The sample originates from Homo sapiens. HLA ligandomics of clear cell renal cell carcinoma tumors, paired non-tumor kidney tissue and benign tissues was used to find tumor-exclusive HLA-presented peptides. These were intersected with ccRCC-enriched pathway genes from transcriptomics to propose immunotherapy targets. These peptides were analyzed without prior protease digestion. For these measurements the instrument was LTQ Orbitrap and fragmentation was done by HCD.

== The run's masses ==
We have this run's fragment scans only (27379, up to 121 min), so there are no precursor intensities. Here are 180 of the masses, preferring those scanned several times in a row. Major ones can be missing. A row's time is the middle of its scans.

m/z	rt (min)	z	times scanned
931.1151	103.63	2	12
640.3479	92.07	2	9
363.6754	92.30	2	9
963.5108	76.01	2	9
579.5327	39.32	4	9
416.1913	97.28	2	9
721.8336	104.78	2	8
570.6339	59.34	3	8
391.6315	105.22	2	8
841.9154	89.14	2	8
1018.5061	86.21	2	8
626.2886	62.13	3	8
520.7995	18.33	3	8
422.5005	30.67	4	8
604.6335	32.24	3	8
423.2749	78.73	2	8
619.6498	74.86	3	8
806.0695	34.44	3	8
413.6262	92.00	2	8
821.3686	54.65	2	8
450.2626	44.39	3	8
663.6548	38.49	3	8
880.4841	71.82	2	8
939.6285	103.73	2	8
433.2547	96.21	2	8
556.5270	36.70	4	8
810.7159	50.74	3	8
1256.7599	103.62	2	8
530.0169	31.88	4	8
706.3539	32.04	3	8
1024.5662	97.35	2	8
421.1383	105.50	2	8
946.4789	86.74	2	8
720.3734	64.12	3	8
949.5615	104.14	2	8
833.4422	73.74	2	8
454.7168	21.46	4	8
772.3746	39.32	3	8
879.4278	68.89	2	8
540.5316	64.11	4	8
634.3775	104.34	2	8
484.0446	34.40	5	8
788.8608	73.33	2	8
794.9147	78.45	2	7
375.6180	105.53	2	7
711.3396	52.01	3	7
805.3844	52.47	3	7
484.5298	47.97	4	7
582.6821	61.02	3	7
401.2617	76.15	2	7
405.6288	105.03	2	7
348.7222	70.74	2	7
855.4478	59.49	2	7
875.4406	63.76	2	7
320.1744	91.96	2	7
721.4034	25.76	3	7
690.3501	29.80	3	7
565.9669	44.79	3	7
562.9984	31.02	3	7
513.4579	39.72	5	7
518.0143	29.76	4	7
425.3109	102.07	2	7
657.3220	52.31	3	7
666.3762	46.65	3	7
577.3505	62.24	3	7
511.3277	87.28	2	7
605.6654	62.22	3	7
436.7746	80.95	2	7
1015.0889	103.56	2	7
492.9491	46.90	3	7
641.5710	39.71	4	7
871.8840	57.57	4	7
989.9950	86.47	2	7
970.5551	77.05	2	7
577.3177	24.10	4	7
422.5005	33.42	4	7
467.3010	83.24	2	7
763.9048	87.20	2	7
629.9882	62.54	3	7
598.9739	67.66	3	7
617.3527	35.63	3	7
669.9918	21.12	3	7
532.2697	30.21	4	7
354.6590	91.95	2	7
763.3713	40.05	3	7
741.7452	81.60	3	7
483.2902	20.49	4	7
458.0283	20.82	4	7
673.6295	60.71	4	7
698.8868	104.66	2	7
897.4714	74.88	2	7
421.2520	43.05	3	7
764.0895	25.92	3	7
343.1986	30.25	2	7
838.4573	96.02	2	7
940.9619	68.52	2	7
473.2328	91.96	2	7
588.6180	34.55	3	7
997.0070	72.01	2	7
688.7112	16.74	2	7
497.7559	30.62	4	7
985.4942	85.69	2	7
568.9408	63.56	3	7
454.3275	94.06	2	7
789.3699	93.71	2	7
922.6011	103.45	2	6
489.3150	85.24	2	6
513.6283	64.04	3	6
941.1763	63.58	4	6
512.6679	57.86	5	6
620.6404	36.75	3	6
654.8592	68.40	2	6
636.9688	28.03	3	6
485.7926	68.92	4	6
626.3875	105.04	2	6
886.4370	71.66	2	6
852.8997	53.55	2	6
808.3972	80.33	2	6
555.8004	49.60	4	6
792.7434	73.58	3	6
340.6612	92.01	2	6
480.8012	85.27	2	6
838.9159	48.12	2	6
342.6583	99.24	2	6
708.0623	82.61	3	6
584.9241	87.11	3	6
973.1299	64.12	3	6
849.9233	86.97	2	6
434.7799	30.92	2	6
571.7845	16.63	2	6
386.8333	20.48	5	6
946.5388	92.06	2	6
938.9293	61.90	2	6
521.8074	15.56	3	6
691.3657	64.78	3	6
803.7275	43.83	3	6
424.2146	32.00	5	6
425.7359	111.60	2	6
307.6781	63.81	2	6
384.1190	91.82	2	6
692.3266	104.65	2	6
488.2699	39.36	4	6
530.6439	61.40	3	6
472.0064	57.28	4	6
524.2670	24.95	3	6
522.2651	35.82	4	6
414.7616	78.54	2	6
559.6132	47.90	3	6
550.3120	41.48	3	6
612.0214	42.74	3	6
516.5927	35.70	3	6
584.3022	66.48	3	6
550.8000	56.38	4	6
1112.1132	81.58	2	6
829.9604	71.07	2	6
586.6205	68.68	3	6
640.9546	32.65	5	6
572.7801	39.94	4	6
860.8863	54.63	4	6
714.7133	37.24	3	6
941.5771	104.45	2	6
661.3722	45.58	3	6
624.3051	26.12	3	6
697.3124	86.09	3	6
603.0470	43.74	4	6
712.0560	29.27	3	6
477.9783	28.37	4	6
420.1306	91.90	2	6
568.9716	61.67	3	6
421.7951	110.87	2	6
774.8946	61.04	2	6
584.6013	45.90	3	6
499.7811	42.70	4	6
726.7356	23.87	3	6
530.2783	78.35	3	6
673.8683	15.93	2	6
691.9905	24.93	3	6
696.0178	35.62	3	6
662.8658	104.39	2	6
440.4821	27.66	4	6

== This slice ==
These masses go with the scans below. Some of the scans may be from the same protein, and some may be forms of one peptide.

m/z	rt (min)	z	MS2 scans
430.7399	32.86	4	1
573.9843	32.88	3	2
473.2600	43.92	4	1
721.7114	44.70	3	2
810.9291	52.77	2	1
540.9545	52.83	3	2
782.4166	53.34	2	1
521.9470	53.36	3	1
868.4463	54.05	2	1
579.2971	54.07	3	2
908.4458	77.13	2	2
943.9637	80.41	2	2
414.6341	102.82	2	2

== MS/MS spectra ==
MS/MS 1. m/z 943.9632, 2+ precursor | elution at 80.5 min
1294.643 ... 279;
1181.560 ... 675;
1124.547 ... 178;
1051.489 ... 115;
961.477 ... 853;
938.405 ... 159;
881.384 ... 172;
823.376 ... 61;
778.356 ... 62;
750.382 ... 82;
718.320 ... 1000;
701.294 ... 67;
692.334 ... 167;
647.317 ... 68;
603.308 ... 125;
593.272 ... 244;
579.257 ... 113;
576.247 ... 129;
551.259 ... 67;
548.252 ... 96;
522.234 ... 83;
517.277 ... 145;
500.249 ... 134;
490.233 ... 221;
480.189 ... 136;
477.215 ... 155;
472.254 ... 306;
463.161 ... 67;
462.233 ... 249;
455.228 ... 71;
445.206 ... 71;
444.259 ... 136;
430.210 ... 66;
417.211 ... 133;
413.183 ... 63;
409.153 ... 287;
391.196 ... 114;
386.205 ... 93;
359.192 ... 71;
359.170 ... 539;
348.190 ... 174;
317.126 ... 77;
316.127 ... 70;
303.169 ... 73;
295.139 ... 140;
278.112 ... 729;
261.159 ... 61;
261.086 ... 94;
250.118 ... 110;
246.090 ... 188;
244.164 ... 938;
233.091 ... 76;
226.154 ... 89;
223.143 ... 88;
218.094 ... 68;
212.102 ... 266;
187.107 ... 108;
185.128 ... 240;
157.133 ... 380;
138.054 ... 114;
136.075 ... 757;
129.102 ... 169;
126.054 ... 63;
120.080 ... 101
ID: AIYNMIGYPNFIMDPK
Assignment confidence: 0.99
Annotation: 120.080 immonium F | 129.102 y1-18 | 136.075 immonium Y | 157.133 a2 | 185.128 b2 | 212.102 internal-PN | 218.094 internal-NM-28 | 226.154 y2-18 | 244.164 y2 | 246.090 internal-NM | 250.118 internal-YN-28 | 261.159 internal-FI | 278.112 internal-YN | 348.190 b3 | 359.170 internal-PNF | 359.192 y3 | 391.196 internal-IYN | 409.153 internal-YNM | 445.206 b4-17 | 462.233 b4 | 472.254 internal-PNFI | 490.233 y4 | 522.234 internal-IYNM | 576.247 b5-17 | 593.272 b5 | 718.320 internal-PNFIMD | 750.382 y6 | 961.477 y8 | 1124.547 y9 | 1181.560 y10 | 1294.643 y11

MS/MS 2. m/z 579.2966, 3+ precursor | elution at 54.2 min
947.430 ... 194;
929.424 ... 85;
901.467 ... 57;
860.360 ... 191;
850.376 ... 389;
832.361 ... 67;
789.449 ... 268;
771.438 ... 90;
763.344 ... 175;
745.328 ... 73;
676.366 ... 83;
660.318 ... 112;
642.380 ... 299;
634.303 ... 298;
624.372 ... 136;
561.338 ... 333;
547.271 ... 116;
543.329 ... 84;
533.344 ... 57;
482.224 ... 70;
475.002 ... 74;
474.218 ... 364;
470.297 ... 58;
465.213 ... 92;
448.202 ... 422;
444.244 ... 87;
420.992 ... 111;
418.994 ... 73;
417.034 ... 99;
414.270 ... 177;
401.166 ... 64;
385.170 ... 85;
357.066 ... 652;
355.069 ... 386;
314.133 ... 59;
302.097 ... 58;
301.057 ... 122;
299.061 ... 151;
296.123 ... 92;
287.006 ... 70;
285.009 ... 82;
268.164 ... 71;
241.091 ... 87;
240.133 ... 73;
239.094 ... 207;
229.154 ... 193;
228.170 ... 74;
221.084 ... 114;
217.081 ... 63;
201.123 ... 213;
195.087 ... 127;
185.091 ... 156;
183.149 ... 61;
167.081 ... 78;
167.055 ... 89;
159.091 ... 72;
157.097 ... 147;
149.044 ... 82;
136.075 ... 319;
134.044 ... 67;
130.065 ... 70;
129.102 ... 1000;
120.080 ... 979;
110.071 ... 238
ID: DIKLTAFPSESVKEGD
Assignment confidence: 0.99
Annotation: 120.080 immonium F | 134.044 y1 | 201.123 a2 | 296.123 internal-PSE-18 | 302.097 y3-18 | 314.133 internal-PSE | 401.166 internal-PSES | 414.270 internal-KLTA | 444.244 internal-ESVK | 448.202 y4 | 465.213 y9-18^2 | 470.297 b4 | 474.218 y9^2 | 547.271 y5 | 624.372 b6-18 | 634.303 y6 | 642.380 b6 | 745.328 y7-18 | 763.344 y7 | 771.438 b7-18 | 789.449 b7 | 832.361 y8-18 | 850.376 y8 | 929.424 y9-18 | 947.430 y9

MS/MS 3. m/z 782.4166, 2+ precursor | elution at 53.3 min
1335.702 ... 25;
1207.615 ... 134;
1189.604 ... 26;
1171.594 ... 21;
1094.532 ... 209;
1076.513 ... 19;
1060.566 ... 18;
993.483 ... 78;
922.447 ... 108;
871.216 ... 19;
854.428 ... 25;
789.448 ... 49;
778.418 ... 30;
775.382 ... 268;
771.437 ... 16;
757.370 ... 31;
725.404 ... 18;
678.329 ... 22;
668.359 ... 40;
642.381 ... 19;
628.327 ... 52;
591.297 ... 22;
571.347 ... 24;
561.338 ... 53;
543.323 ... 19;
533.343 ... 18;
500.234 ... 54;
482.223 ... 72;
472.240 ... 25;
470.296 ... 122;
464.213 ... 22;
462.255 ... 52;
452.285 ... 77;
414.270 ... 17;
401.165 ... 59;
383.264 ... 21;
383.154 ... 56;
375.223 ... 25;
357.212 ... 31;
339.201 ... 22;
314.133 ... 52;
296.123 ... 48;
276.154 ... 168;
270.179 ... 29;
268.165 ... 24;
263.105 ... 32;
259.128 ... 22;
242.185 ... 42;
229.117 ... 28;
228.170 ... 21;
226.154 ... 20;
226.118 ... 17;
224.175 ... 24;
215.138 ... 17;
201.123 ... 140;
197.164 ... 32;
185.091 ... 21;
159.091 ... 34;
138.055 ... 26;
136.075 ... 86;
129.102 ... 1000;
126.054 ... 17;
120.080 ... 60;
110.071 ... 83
Compared with scan 2, the neutral mass is about 172.05 Da lighter. Recurring here: scan 2's b4, b6 and b7. Shifted by that mass: that scan's y4 to 276.154 (y2 here), y5 to 375.223 (y3 here), y6 to 462.255 (y4 here), y7 to 591.297 (y5 here), y8 to 678.329 (y6 here).
ID: DIKLTAFPSESVKE
Assignment confidence: 0.99
Annotation: 120.080 immonium F | 185.091 internal-PS | 201.123 a2 | 215.138 internal-LT | 228.170 internal-VK | 229.117 b2 | 242.185 internal-IK | 259.128 y2-17 | 276.154 y2 | 296.123 internal-PSE-18 | 314.133 internal-PSE | 339.201 b3-18 | 357.212 b3 | 375.223 y3 | 401.165 internal-PSES | 414.270 internal-KLTA | 452.285 b4-18 | 462.255 y4 | 470.296 b4 | 500.234 internal-PSESV | 571.347 b5 | 591.297 y5 | 628.327 internal-PSESVK | 642.381 b6 | 668.359 y12^2 | 678.329 y6 | 757.370 y7-18 | 771.437 b7-18 | 775.382 y7 | 789.448 b7 | 922.447 y8 | 993.483 y9 | 1076.513 y10-18 | 1094.532 y10 | 1171.594 b11-18 | 1189.604 b11 | 1207.615 y11 | 1335.702 y12

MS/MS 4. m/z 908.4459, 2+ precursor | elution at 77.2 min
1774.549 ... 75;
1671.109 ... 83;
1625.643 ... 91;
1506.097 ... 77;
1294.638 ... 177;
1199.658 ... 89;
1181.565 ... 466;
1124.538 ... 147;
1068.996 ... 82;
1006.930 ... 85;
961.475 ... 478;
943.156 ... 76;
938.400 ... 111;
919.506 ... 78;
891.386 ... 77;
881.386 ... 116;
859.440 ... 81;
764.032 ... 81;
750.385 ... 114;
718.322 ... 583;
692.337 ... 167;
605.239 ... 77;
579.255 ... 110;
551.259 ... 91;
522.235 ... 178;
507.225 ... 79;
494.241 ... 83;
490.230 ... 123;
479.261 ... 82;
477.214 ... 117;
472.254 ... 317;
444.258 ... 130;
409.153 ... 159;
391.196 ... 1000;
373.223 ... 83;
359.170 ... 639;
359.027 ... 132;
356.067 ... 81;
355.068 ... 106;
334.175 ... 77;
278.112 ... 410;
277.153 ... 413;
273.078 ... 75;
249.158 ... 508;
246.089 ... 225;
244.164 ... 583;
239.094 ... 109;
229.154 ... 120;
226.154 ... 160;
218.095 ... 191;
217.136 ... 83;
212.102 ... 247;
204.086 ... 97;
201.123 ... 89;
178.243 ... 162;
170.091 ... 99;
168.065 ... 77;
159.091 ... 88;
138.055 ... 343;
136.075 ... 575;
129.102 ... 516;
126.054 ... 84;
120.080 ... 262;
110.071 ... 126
Against scan 1, this peptide measures about 71.03 Da lighter. Shared peaks include scan 1's y2, y4, y6, y8, y9, y10 and y11. Moved by the same mass: scan 1's b3 to 277.153 (b2 here), b4 to 391.196 (b3 here), b5 to 522.235 (b4 here).
ID: IYNMIGYPNFIMDPK
Assignment confidence: 0.99
Annotation: 120.080 immonium F | 129.102 y1-18 | 136.075 immonium Y | 212.102 internal-PN | 218.095 internal-NM-28 | 226.154 y2-18 | 244.164 y2 | 246.089 internal-NM | 249.158 a2 | 277.153 b2 | 278.112 internal-YN | 334.175 internal-IGY | 359.170 internal-NMI | 391.196 b3 | 409.153 internal-YNM | 472.254 internal-PNFI | 490.230 y4 | 494.241 a4 | 507.225 internal-FIMD | 522.235 b4 | 692.337 b6 | 718.322 internal-PNFIMD | 750.385 y6 | 961.475 y8 | 1124.538 y9 | 1181.565 y10 | 1294.638 y11

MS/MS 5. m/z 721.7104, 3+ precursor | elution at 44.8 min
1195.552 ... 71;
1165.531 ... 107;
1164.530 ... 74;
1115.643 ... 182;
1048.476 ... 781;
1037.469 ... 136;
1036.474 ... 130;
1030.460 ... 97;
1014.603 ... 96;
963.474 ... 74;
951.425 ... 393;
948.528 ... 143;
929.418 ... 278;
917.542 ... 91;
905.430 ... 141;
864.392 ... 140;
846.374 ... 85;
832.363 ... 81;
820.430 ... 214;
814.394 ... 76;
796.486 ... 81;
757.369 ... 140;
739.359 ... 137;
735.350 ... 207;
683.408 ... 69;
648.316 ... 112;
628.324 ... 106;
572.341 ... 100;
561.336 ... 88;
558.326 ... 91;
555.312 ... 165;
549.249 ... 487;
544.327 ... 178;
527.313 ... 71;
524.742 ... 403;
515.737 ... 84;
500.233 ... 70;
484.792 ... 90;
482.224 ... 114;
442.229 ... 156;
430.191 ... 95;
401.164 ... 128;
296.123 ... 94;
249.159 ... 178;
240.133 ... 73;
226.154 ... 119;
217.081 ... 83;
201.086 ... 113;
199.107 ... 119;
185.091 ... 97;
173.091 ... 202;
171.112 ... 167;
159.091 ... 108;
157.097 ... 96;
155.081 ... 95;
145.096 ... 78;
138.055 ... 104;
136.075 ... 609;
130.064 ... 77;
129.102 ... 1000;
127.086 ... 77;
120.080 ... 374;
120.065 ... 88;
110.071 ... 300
ID: TPKDIKLTAFPSESVKEGDT
Assignment confidence: 0.99
Annotation: 120.065 y1 | 120.080 immonium F | 145.096 internal-TA-28 | 155.081 internal-TA-18 | 157.097 internal-PS-28 | 171.112 a2 | 173.091 internal-TA | 185.091 internal-PS | 199.107 b2 | 217.081 y2-18 | 226.154 internal-PK | 401.164 internal-PSES | 430.191 internal-KEGD | 442.229 b4 | 484.792 b9^2 | 500.233 internal-PSESV | 515.737 y10-18^2 | 524.742 y10^2 | 549.249 y5 | 555.312 b5 | 558.326 b10^2 | 628.324 internal-PSESVK | 648.316 y6 | 683.408 b6 | 735.350 y7 | 796.486 b7 | 846.374 y8-18 | 864.392 y8 | 951.425 y9 | 1030.460 y10-18 | 1048.476 y10 | 1115.643 b10 | 1195.552 y11

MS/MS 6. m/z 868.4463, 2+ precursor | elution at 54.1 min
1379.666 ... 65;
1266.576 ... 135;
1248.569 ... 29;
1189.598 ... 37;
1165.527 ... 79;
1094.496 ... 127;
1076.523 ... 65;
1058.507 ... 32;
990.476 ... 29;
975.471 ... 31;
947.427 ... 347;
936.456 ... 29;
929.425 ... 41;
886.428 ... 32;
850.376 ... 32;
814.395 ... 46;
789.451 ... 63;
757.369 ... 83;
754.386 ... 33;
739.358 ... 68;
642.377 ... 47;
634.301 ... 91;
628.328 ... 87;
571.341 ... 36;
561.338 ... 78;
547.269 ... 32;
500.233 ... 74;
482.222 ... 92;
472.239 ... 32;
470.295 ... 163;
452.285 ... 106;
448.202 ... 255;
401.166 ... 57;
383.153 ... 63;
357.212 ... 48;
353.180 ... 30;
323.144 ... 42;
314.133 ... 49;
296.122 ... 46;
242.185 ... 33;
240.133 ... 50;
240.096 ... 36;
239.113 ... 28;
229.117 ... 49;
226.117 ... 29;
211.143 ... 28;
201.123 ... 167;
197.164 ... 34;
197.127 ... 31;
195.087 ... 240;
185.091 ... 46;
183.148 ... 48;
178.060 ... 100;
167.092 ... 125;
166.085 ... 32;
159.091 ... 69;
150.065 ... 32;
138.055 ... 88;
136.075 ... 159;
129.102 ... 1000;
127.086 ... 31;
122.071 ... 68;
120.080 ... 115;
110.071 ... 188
Same neutral mass as scan 2, in a different charge state and at about the same time. The peaks in common include that scan's b4, b6, b7, y4, y5, y6, y8 and y9.
ID: DIKLTAFPSESVKEGD
Assignment confidence: 0.90
Annotation: 120.080 immonium F | 201.123 a2 | 229.117 b2 | 296.122 internal-PSE-18 | 314.133 internal-PSE | 357.212 b3 | 401.166 internal-PSES | 448.202 y4 | 452.285 b4-18 | 470.295 b4 | 500.233 internal-PSESV | 547.269 y5 | 571.341 b5 | 628.328 internal-PSESVK | 634.301 y6 | 642.377 b6 | 754.386 y14^2 | 789.451 b7 | 850.376 y8 | 929.425 y9-18 | 947.427 y9 | 1094.496 y10 | 1165.527 y11 | 1189.598 b11 | 1248.569 y12-18 | 1266.576 y12 | 1379.666 y13

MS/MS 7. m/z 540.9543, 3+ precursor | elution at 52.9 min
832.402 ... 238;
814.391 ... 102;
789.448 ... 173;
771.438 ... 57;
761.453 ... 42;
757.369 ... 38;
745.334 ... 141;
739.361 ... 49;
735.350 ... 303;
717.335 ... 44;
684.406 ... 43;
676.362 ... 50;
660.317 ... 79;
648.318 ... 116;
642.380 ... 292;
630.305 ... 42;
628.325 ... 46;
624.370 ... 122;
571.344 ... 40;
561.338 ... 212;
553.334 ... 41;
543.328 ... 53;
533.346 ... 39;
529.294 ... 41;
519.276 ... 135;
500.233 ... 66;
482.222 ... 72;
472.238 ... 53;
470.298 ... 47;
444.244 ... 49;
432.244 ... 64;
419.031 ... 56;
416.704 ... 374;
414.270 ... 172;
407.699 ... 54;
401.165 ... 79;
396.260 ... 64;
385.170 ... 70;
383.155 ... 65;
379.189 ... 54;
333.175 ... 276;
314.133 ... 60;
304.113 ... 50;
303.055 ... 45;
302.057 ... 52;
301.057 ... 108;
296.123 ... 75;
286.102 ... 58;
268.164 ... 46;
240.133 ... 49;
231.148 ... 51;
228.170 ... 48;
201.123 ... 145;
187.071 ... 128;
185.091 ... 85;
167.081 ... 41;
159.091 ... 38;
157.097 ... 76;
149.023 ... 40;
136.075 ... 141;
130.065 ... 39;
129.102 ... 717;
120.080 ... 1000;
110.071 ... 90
Against scan 3, the neutral mass is about 57.02 Da heavier. The peaks in common include that scan's b4, b5, b6 and b7. Moved by the same mass: scan 3's y2 to 333.175 (y3 here), y3 to 432.244 (y4 here), y4 to 519.276 (y5 here), y5 to 648.318 (y6 here), y6 to 735.350 (y7 here).
ID: DIKLTAFPSESVKEG
Assignment confidence: 0.99
Annotation: 120.080 immonium F | 157.097 internal-PS-28 | 167.081 internal-PS-18 | 185.091 internal-PS | 187.071 y2-18 | 201.123 a2 | 228.170 internal-VK | 286.102 internal-SES-18 | 296.123 internal-PSE-18 | 304.113 internal-SES | 314.133 internal-PSE | 333.175 y3 | 401.165 internal-PSES | 407.699 y8-18^2 | 414.270 internal-KLTA | 416.704 y8^2 | 432.244 y4 | 444.244 internal-ESVK | 470.298 b4 | 500.233 internal-PSESV | 519.276 y5 | 553.334 b5-18 | 571.344 b5 | 624.370 b6-18 | 628.325 internal-PSESVK | 630.305 y6-18 | 642.380 b6 | 648.318 y6 | 717.335 y7-18 | 735.350 y7 | 761.453 a7 | 771.438 b7-18 | 789.448 b7 | 814.391 y8-18 | 832.402 y8

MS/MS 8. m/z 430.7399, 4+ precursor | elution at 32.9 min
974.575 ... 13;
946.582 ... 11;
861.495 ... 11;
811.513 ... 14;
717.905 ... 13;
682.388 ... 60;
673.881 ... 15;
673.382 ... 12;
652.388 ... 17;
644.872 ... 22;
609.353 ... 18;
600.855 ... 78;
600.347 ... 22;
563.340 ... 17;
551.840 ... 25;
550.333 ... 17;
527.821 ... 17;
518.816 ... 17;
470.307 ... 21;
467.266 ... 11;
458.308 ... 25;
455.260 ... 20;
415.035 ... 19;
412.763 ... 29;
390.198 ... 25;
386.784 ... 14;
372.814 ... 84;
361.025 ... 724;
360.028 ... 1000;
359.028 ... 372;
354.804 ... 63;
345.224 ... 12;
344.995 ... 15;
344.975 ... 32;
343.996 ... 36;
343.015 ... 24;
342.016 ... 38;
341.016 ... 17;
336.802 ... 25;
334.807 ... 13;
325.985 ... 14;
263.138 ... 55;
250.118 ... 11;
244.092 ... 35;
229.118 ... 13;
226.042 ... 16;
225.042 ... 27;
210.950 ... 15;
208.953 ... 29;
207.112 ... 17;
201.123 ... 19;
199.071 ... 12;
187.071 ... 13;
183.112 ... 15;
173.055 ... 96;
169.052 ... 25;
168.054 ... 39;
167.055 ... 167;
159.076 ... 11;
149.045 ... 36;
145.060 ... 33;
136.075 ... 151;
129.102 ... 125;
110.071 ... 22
ID: IDGAYTIRKAQLKDAG
Assignment confidence: 0.90
Annotation: 136.075 immonium Y | 201.123 a2 | 229.118 b2 | 244.092 y3-18 | 390.198 y4 | 455.260 y12^3 | 550.333 y10^2 | 600.855 y11^2 | 673.382 y12-18^2 | 673.881 y12-18^2 iso1 | 682.388 y12^2 | 717.905 y13^2

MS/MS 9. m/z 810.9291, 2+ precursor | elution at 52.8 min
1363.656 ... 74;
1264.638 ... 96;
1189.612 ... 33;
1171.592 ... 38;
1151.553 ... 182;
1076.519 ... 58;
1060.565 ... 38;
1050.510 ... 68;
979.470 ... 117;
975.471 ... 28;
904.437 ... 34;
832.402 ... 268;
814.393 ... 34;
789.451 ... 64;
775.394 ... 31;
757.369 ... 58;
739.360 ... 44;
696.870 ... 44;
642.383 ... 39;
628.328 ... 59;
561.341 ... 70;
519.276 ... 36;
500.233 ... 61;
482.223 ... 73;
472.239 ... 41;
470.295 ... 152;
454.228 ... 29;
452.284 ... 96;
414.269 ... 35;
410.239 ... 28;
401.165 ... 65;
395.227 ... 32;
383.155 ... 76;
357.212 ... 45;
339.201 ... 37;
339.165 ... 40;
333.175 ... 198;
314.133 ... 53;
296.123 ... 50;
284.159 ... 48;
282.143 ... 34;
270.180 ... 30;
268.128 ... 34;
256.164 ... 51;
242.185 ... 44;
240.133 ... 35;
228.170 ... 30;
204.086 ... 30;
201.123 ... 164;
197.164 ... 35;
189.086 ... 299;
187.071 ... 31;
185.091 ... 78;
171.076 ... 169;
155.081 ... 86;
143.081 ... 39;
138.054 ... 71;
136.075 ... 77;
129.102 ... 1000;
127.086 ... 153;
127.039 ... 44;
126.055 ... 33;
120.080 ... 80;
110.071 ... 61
Same neutral mass as scan 7, at another charge and at about the same time. The peaks in common include that scan's b4, b6, b7, y3, y5 and y8.
ID: DIKLTAFPSESVKEG
Assignment confidence: 0.99
Annotation: 120.080 immonium F | 187.071 y2-18 | 201.123 a2 | 296.123 internal-PSE-18 | 314.133 internal-PSE | 333.175 y3 | 339.201 b3-18 | 357.212 b3 | 395.227 b7^2 | 401.165 internal-PSES | 414.269 internal-KLTA | 452.284 b4-18 | 470.295 b4 | 500.233 internal-PSESV | 519.276 y5 | 628.328 internal-PSESVK | 642.383 b6 | 696.870 y13^2 | 789.451 b7 | 814.393 y8-18 | 832.402 y8 | 979.470 y9 | 1050.510 y10 | 1151.553 y11 | 1171.592 b11-18 | 1189.612 b11 | 1264.638 y12

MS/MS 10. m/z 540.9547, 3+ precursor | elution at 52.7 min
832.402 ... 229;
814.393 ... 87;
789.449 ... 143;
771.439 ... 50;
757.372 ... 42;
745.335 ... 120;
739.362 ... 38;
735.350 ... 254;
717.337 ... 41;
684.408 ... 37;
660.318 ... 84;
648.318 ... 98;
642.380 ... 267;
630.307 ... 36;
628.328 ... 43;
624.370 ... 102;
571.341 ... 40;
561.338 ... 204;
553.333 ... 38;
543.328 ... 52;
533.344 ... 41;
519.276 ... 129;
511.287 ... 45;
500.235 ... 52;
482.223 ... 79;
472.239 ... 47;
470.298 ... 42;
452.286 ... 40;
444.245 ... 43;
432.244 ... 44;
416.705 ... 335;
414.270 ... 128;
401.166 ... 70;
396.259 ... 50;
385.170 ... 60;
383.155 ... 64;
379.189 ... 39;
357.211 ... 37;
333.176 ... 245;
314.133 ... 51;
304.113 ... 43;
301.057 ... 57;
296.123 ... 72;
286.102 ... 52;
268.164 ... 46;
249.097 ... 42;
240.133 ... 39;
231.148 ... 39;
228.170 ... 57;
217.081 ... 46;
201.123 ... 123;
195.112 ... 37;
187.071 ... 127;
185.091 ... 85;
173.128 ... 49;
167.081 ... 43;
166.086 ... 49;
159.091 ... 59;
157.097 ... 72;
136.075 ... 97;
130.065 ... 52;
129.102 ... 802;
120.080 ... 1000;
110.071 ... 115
Same precursor as scan 7 and at about the same time. The peaks in common include that scan's b7, y3, y4, y5, y6, y7, y8 and y8^2.
ID: DIKLTAFPSESVKEG
Assignment confidence: 0.99
Annotation: 120.080 immonium F | 157.097 internal-PS-28 | 167.081 internal-PS-18 | 185.091 internal-PS | 187.071 y2-18 | 201.123 a2 | 217.081 internal-SE | 228.170 internal-VK | 286.102 internal-SES-18 | 296.123 internal-PSE-18 | 304.113 internal-SES | 314.133 internal-PSE | 333.176 y3 | 357.211 b3 | 401.166 internal-PSES | 414.270 internal-KLTA | 416.705 y8^2 | 432.244 y4 | 444.245 internal-ESVK | 452.286 b4-18 | 470.298 b4 | 500.235 internal-PSESV | 519.276 y5 | 553.333 b5-18 | 571.341 b5 | 624.370 b6-18 | 628.328 internal-PSESVK | 630.307 y6-18 | 642.380 b6 | 648.318 y6 | 717.337 y7-18 | 735.350 y7 | 771.439 b7-18 | 789.449 b7 | 814.393 y8-18 | 832.402 y8

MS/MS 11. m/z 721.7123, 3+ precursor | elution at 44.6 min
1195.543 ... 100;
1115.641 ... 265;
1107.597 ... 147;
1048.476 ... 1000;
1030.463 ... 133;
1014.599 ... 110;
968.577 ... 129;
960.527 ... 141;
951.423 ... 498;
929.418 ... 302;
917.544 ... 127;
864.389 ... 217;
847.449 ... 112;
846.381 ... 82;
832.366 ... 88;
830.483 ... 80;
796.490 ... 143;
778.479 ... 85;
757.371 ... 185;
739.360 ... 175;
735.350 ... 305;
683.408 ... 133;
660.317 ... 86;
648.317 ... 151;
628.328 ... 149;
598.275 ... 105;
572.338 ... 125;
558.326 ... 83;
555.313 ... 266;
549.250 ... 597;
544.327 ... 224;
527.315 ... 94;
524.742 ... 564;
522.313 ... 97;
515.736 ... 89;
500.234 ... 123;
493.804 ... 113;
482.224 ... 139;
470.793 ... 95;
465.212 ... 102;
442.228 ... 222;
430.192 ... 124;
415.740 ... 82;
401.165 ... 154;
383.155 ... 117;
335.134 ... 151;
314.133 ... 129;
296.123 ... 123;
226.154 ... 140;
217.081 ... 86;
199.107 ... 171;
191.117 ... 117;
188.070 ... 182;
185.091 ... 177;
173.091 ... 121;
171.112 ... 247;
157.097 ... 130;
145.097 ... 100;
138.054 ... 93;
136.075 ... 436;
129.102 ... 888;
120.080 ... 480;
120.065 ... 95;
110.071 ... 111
The same precursor as scan 5 and at about the same time. Recurring here: scan 5's y5, y6, y7, y8, y9, y10, y10^2 and y11.
ID: TPKDIKLTAFPSESVKEGDT
Assignment confidence: 0.99
Annotation: 120.065 y1 | 120.080 immonium F | 145.097 internal-TA-28 | 157.097 internal-PS-28 | 171.112 a2 | 173.091 internal-TA | 185.091 internal-PS | 199.107 b2 | 217.081 y2-18 | 226.154 internal-PK | 296.123 internal-PSE-18 | 314.133 internal-PSE | 401.165 internal-PSES | 430.192 internal-KEGD | 442.228 b4 | 500.234 internal-PSESV | 515.736 y10-18^2 | 524.742 y10^2 | 527.315 a5 | 549.250 y5 | 555.313 b5 | 558.326 b10^2 | 598.275 y11^2 | 628.328 internal-PSESVK | 648.317 y6 | 683.408 b6 | 735.350 y7 | 778.479 b7-18 | 796.490 b7 | 846.381 y8-18 | 864.389 y8 | 951.423 y9 | 968.577 b9 | 1030.463 y10-18 | 1048.476 y10 | 1115.641 b10 | 1195.543 y11

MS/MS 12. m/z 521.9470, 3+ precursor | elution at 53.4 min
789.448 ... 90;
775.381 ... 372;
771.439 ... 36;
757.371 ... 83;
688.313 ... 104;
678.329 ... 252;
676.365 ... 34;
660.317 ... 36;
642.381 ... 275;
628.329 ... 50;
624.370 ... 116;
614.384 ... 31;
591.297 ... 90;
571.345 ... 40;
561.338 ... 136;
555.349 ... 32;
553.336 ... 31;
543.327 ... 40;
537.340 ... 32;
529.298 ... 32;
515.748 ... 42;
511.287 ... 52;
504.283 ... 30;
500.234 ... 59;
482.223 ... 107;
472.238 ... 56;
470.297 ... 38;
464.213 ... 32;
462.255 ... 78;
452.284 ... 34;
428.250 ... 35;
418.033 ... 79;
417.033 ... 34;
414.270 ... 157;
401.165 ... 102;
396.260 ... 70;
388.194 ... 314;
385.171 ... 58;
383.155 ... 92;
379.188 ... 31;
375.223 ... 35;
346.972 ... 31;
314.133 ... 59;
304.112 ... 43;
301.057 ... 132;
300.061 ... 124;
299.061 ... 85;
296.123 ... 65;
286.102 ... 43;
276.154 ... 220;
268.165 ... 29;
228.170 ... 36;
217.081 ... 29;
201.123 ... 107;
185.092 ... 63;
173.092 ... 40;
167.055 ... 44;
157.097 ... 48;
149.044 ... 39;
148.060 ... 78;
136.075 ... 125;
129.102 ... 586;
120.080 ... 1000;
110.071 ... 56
The same neutral mass as scan 3, at another charge and at about the same time. Shared peaks include scan 3's b6, b7, y2, y3, y4, y5, y6 and y7.
ID: DIKLTAFPSESVKE
Assignment confidence: 0.99
Annotation: 120.080 immonium F | 148.060 y1 | 157.097 internal-PS-28 | 173.092 internal-TA | 185.092 internal-PS | 201.123 a2 | 217.081 internal-SE | 228.170 internal-VK | 276.154 y2 | 286.102 internal-SES-18 | 296.123 internal-PSE-18 | 304.112 internal-SES | 314.133 internal-PSE | 375.223 y3 | 379.188 y7-18^2 | 388.194 y7^2 | 401.165 internal-PSES | 414.270 internal-KLTA | 452.284 b4-18 | 462.255 y4 | 470.297 b4 | 500.234 internal-PSESV | 553.336 b5-18 | 571.345 b5 | 591.297 y5 | 614.384 a6 | 624.370 b6-18 | 628.329 internal-PSESVK | 642.381 b6 | 660.317 y6-18 | 678.329 y6 | 757.371 y7-18 | 771.439 b7-18 | 775.381 y7 | 789.448 b7

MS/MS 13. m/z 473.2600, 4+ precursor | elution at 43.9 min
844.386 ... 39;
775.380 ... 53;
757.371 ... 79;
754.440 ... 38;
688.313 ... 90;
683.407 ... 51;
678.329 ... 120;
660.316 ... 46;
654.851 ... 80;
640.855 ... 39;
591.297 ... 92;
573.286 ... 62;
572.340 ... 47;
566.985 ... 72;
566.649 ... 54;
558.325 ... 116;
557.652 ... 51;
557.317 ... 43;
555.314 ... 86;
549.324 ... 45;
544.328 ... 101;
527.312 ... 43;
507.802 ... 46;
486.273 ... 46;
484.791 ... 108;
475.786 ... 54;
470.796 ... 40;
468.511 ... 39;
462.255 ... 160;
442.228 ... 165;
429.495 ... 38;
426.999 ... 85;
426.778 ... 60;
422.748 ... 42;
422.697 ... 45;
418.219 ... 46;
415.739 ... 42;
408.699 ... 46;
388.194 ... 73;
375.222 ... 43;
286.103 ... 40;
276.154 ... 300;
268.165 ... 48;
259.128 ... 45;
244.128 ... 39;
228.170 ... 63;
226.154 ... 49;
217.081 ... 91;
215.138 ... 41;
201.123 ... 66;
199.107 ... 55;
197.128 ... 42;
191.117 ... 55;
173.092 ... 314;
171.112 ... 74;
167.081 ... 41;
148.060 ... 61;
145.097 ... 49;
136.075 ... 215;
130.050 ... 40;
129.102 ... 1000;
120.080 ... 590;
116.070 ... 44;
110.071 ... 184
Relative to scan 5, this peptide measures about 273.10 Da lighter. Shared peaks include scan 5's b2, b4, b5, b6, b9^2 and b10^2. Shifted by that mass: scan 5's y5 to 276.154 (y2 here), y6 to 375.222 (y3 here), y7 to 462.255 (y4 here), y8 to 591.297 (y5 here), y9 to 678.329 (y6 here).
ID: TPKDIKLTAFPSESVKE
Assignment confidence: 0.99
Annotation: 120.080 immonium F | 130.050 y1-18 | 145.097 internal-TA-28 | 148.060 y1 | 171.112 a2 | 173.092 internal-TA | 197.128 internal-LT-18 | 199.107 b2 | 215.138 internal-LT | 217.081 internal-SE | 226.154 internal-PK | 228.170 internal-VK | 244.128 internal-KD | 259.128 y2-17 | 276.154 y2 | 375.222 y3 | 388.194 y7^2 | 442.228 b4 | 462.255 y4 | 475.786 b9-18^2 | 484.791 b9^2 | 549.324 b10-18^2 | 555.314 b5 | 558.325 b10^2 | 573.286 y5-18 | 591.297 y5 | 660.316 y6-18 | 678.329 y6 | 683.407 b6 | 757.371 y7-18 | 775.380 y7

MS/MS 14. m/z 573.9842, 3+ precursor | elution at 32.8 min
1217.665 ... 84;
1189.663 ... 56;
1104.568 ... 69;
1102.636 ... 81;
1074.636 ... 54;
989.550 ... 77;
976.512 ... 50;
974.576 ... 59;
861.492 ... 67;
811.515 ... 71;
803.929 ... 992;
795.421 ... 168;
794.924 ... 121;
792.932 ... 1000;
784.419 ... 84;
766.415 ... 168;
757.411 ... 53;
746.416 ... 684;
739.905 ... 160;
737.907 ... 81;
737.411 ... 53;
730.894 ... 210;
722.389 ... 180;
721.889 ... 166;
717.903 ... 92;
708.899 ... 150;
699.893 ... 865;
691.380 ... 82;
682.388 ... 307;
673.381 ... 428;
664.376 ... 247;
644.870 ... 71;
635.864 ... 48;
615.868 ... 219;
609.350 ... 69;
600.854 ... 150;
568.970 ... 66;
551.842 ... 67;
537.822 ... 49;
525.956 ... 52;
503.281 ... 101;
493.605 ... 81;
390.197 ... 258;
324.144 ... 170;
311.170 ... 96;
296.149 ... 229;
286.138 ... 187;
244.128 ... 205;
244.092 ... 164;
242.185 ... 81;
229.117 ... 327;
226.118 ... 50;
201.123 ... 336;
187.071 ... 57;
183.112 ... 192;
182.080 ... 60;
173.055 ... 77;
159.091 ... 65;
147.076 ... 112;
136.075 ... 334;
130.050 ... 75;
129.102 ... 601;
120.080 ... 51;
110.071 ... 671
Same neutral mass as scan 8, in a different charge state and at about the same time. The peaks in common include that scan's b2, y4, y11^2, y12^2 and y13^2.
ID: IDGAYTIRKAQLKDAG
Assignment confidence: 0.99
Annotation: 136.075 immonium Y | 147.076 y2 | 173.055 internal-DG | 187.071 internal-DA | 201.123 a2 | 229.117 b2 | 242.185 internal-LK | 244.092 y3-18 | 244.128 internal-KD | 286.138 b3 | 390.197 y4 | 503.281 y5 | 600.854 y11^2 | 673.381 y12-18^2 | 682.388 y12^2 | 708.899 y13-18^2 | 717.903 y13^2 | 737.411 y14-18^2 | 737.907 y14-17^2 | 746.416 y14^2 | 794.924 y15-18^2 | 795.421 y15-17^2 | 803.929 y15^2 | 1189.663 a11 | 1217.665 b11

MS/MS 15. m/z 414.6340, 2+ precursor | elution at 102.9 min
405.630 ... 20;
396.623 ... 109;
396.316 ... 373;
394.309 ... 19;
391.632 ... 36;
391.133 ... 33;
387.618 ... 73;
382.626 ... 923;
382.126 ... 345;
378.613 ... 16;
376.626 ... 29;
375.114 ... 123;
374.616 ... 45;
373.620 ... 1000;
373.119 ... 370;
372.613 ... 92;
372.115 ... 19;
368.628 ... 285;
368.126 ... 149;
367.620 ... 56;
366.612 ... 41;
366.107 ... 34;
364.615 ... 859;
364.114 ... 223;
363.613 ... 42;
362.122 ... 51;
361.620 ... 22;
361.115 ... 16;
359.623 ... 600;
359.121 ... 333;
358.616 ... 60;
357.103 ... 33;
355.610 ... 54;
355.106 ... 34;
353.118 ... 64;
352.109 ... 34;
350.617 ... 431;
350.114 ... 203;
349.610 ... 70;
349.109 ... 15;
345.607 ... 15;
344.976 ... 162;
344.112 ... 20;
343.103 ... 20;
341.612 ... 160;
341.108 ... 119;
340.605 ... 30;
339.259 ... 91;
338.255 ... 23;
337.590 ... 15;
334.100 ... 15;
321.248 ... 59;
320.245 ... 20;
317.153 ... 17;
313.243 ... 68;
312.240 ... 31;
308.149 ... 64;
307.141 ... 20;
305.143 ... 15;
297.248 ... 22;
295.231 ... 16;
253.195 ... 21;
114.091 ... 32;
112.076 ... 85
ID: not identified

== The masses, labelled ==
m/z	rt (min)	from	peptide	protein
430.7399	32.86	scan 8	IDGAYTIRKAQLKDAG	VCAM1
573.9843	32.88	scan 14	IDGAYTIRKAQLKDAG	VCAM1
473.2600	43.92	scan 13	TPKDIKLTAFPSESVKE	VCAM1
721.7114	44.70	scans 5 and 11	TPKDIKLTAFPSESVKEGDT	VCAM1
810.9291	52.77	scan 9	DIKLTAFPSESVKEG	VCAM1
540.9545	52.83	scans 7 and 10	DIKLTAFPSESVKEG	VCAM1
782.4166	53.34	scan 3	DIKLTAFPSESVKE	VCAM1
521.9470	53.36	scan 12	DIKLTAFPSESVKE	VCAM1
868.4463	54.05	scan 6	DIKLTAFPSESVKEGD	VCAM1
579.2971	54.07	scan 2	DIKLTAFPSESVKEGD	VCAM1
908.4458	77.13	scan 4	IYNMIGYPNFIMDPK	ECE1
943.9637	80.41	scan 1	AIYNMIGYPNFIMDPK	ECE1
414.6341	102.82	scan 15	no label	-

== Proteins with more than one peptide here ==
- Scans 1 and 4: 2 peptides of Endothelin-converting enzyme 1 (ECE1, P42892). These scans cover residues 499-514 of its 770 residues.
- Scans 2, 3, 5, 6, 7, 8, 9, 10, 11, 12, 13 and 14: 6 peptides of Vascular cell adhesion protein 1 (VCAM1, P19320). These scans cover residues 599-618 and 649-664 of its 739 residues.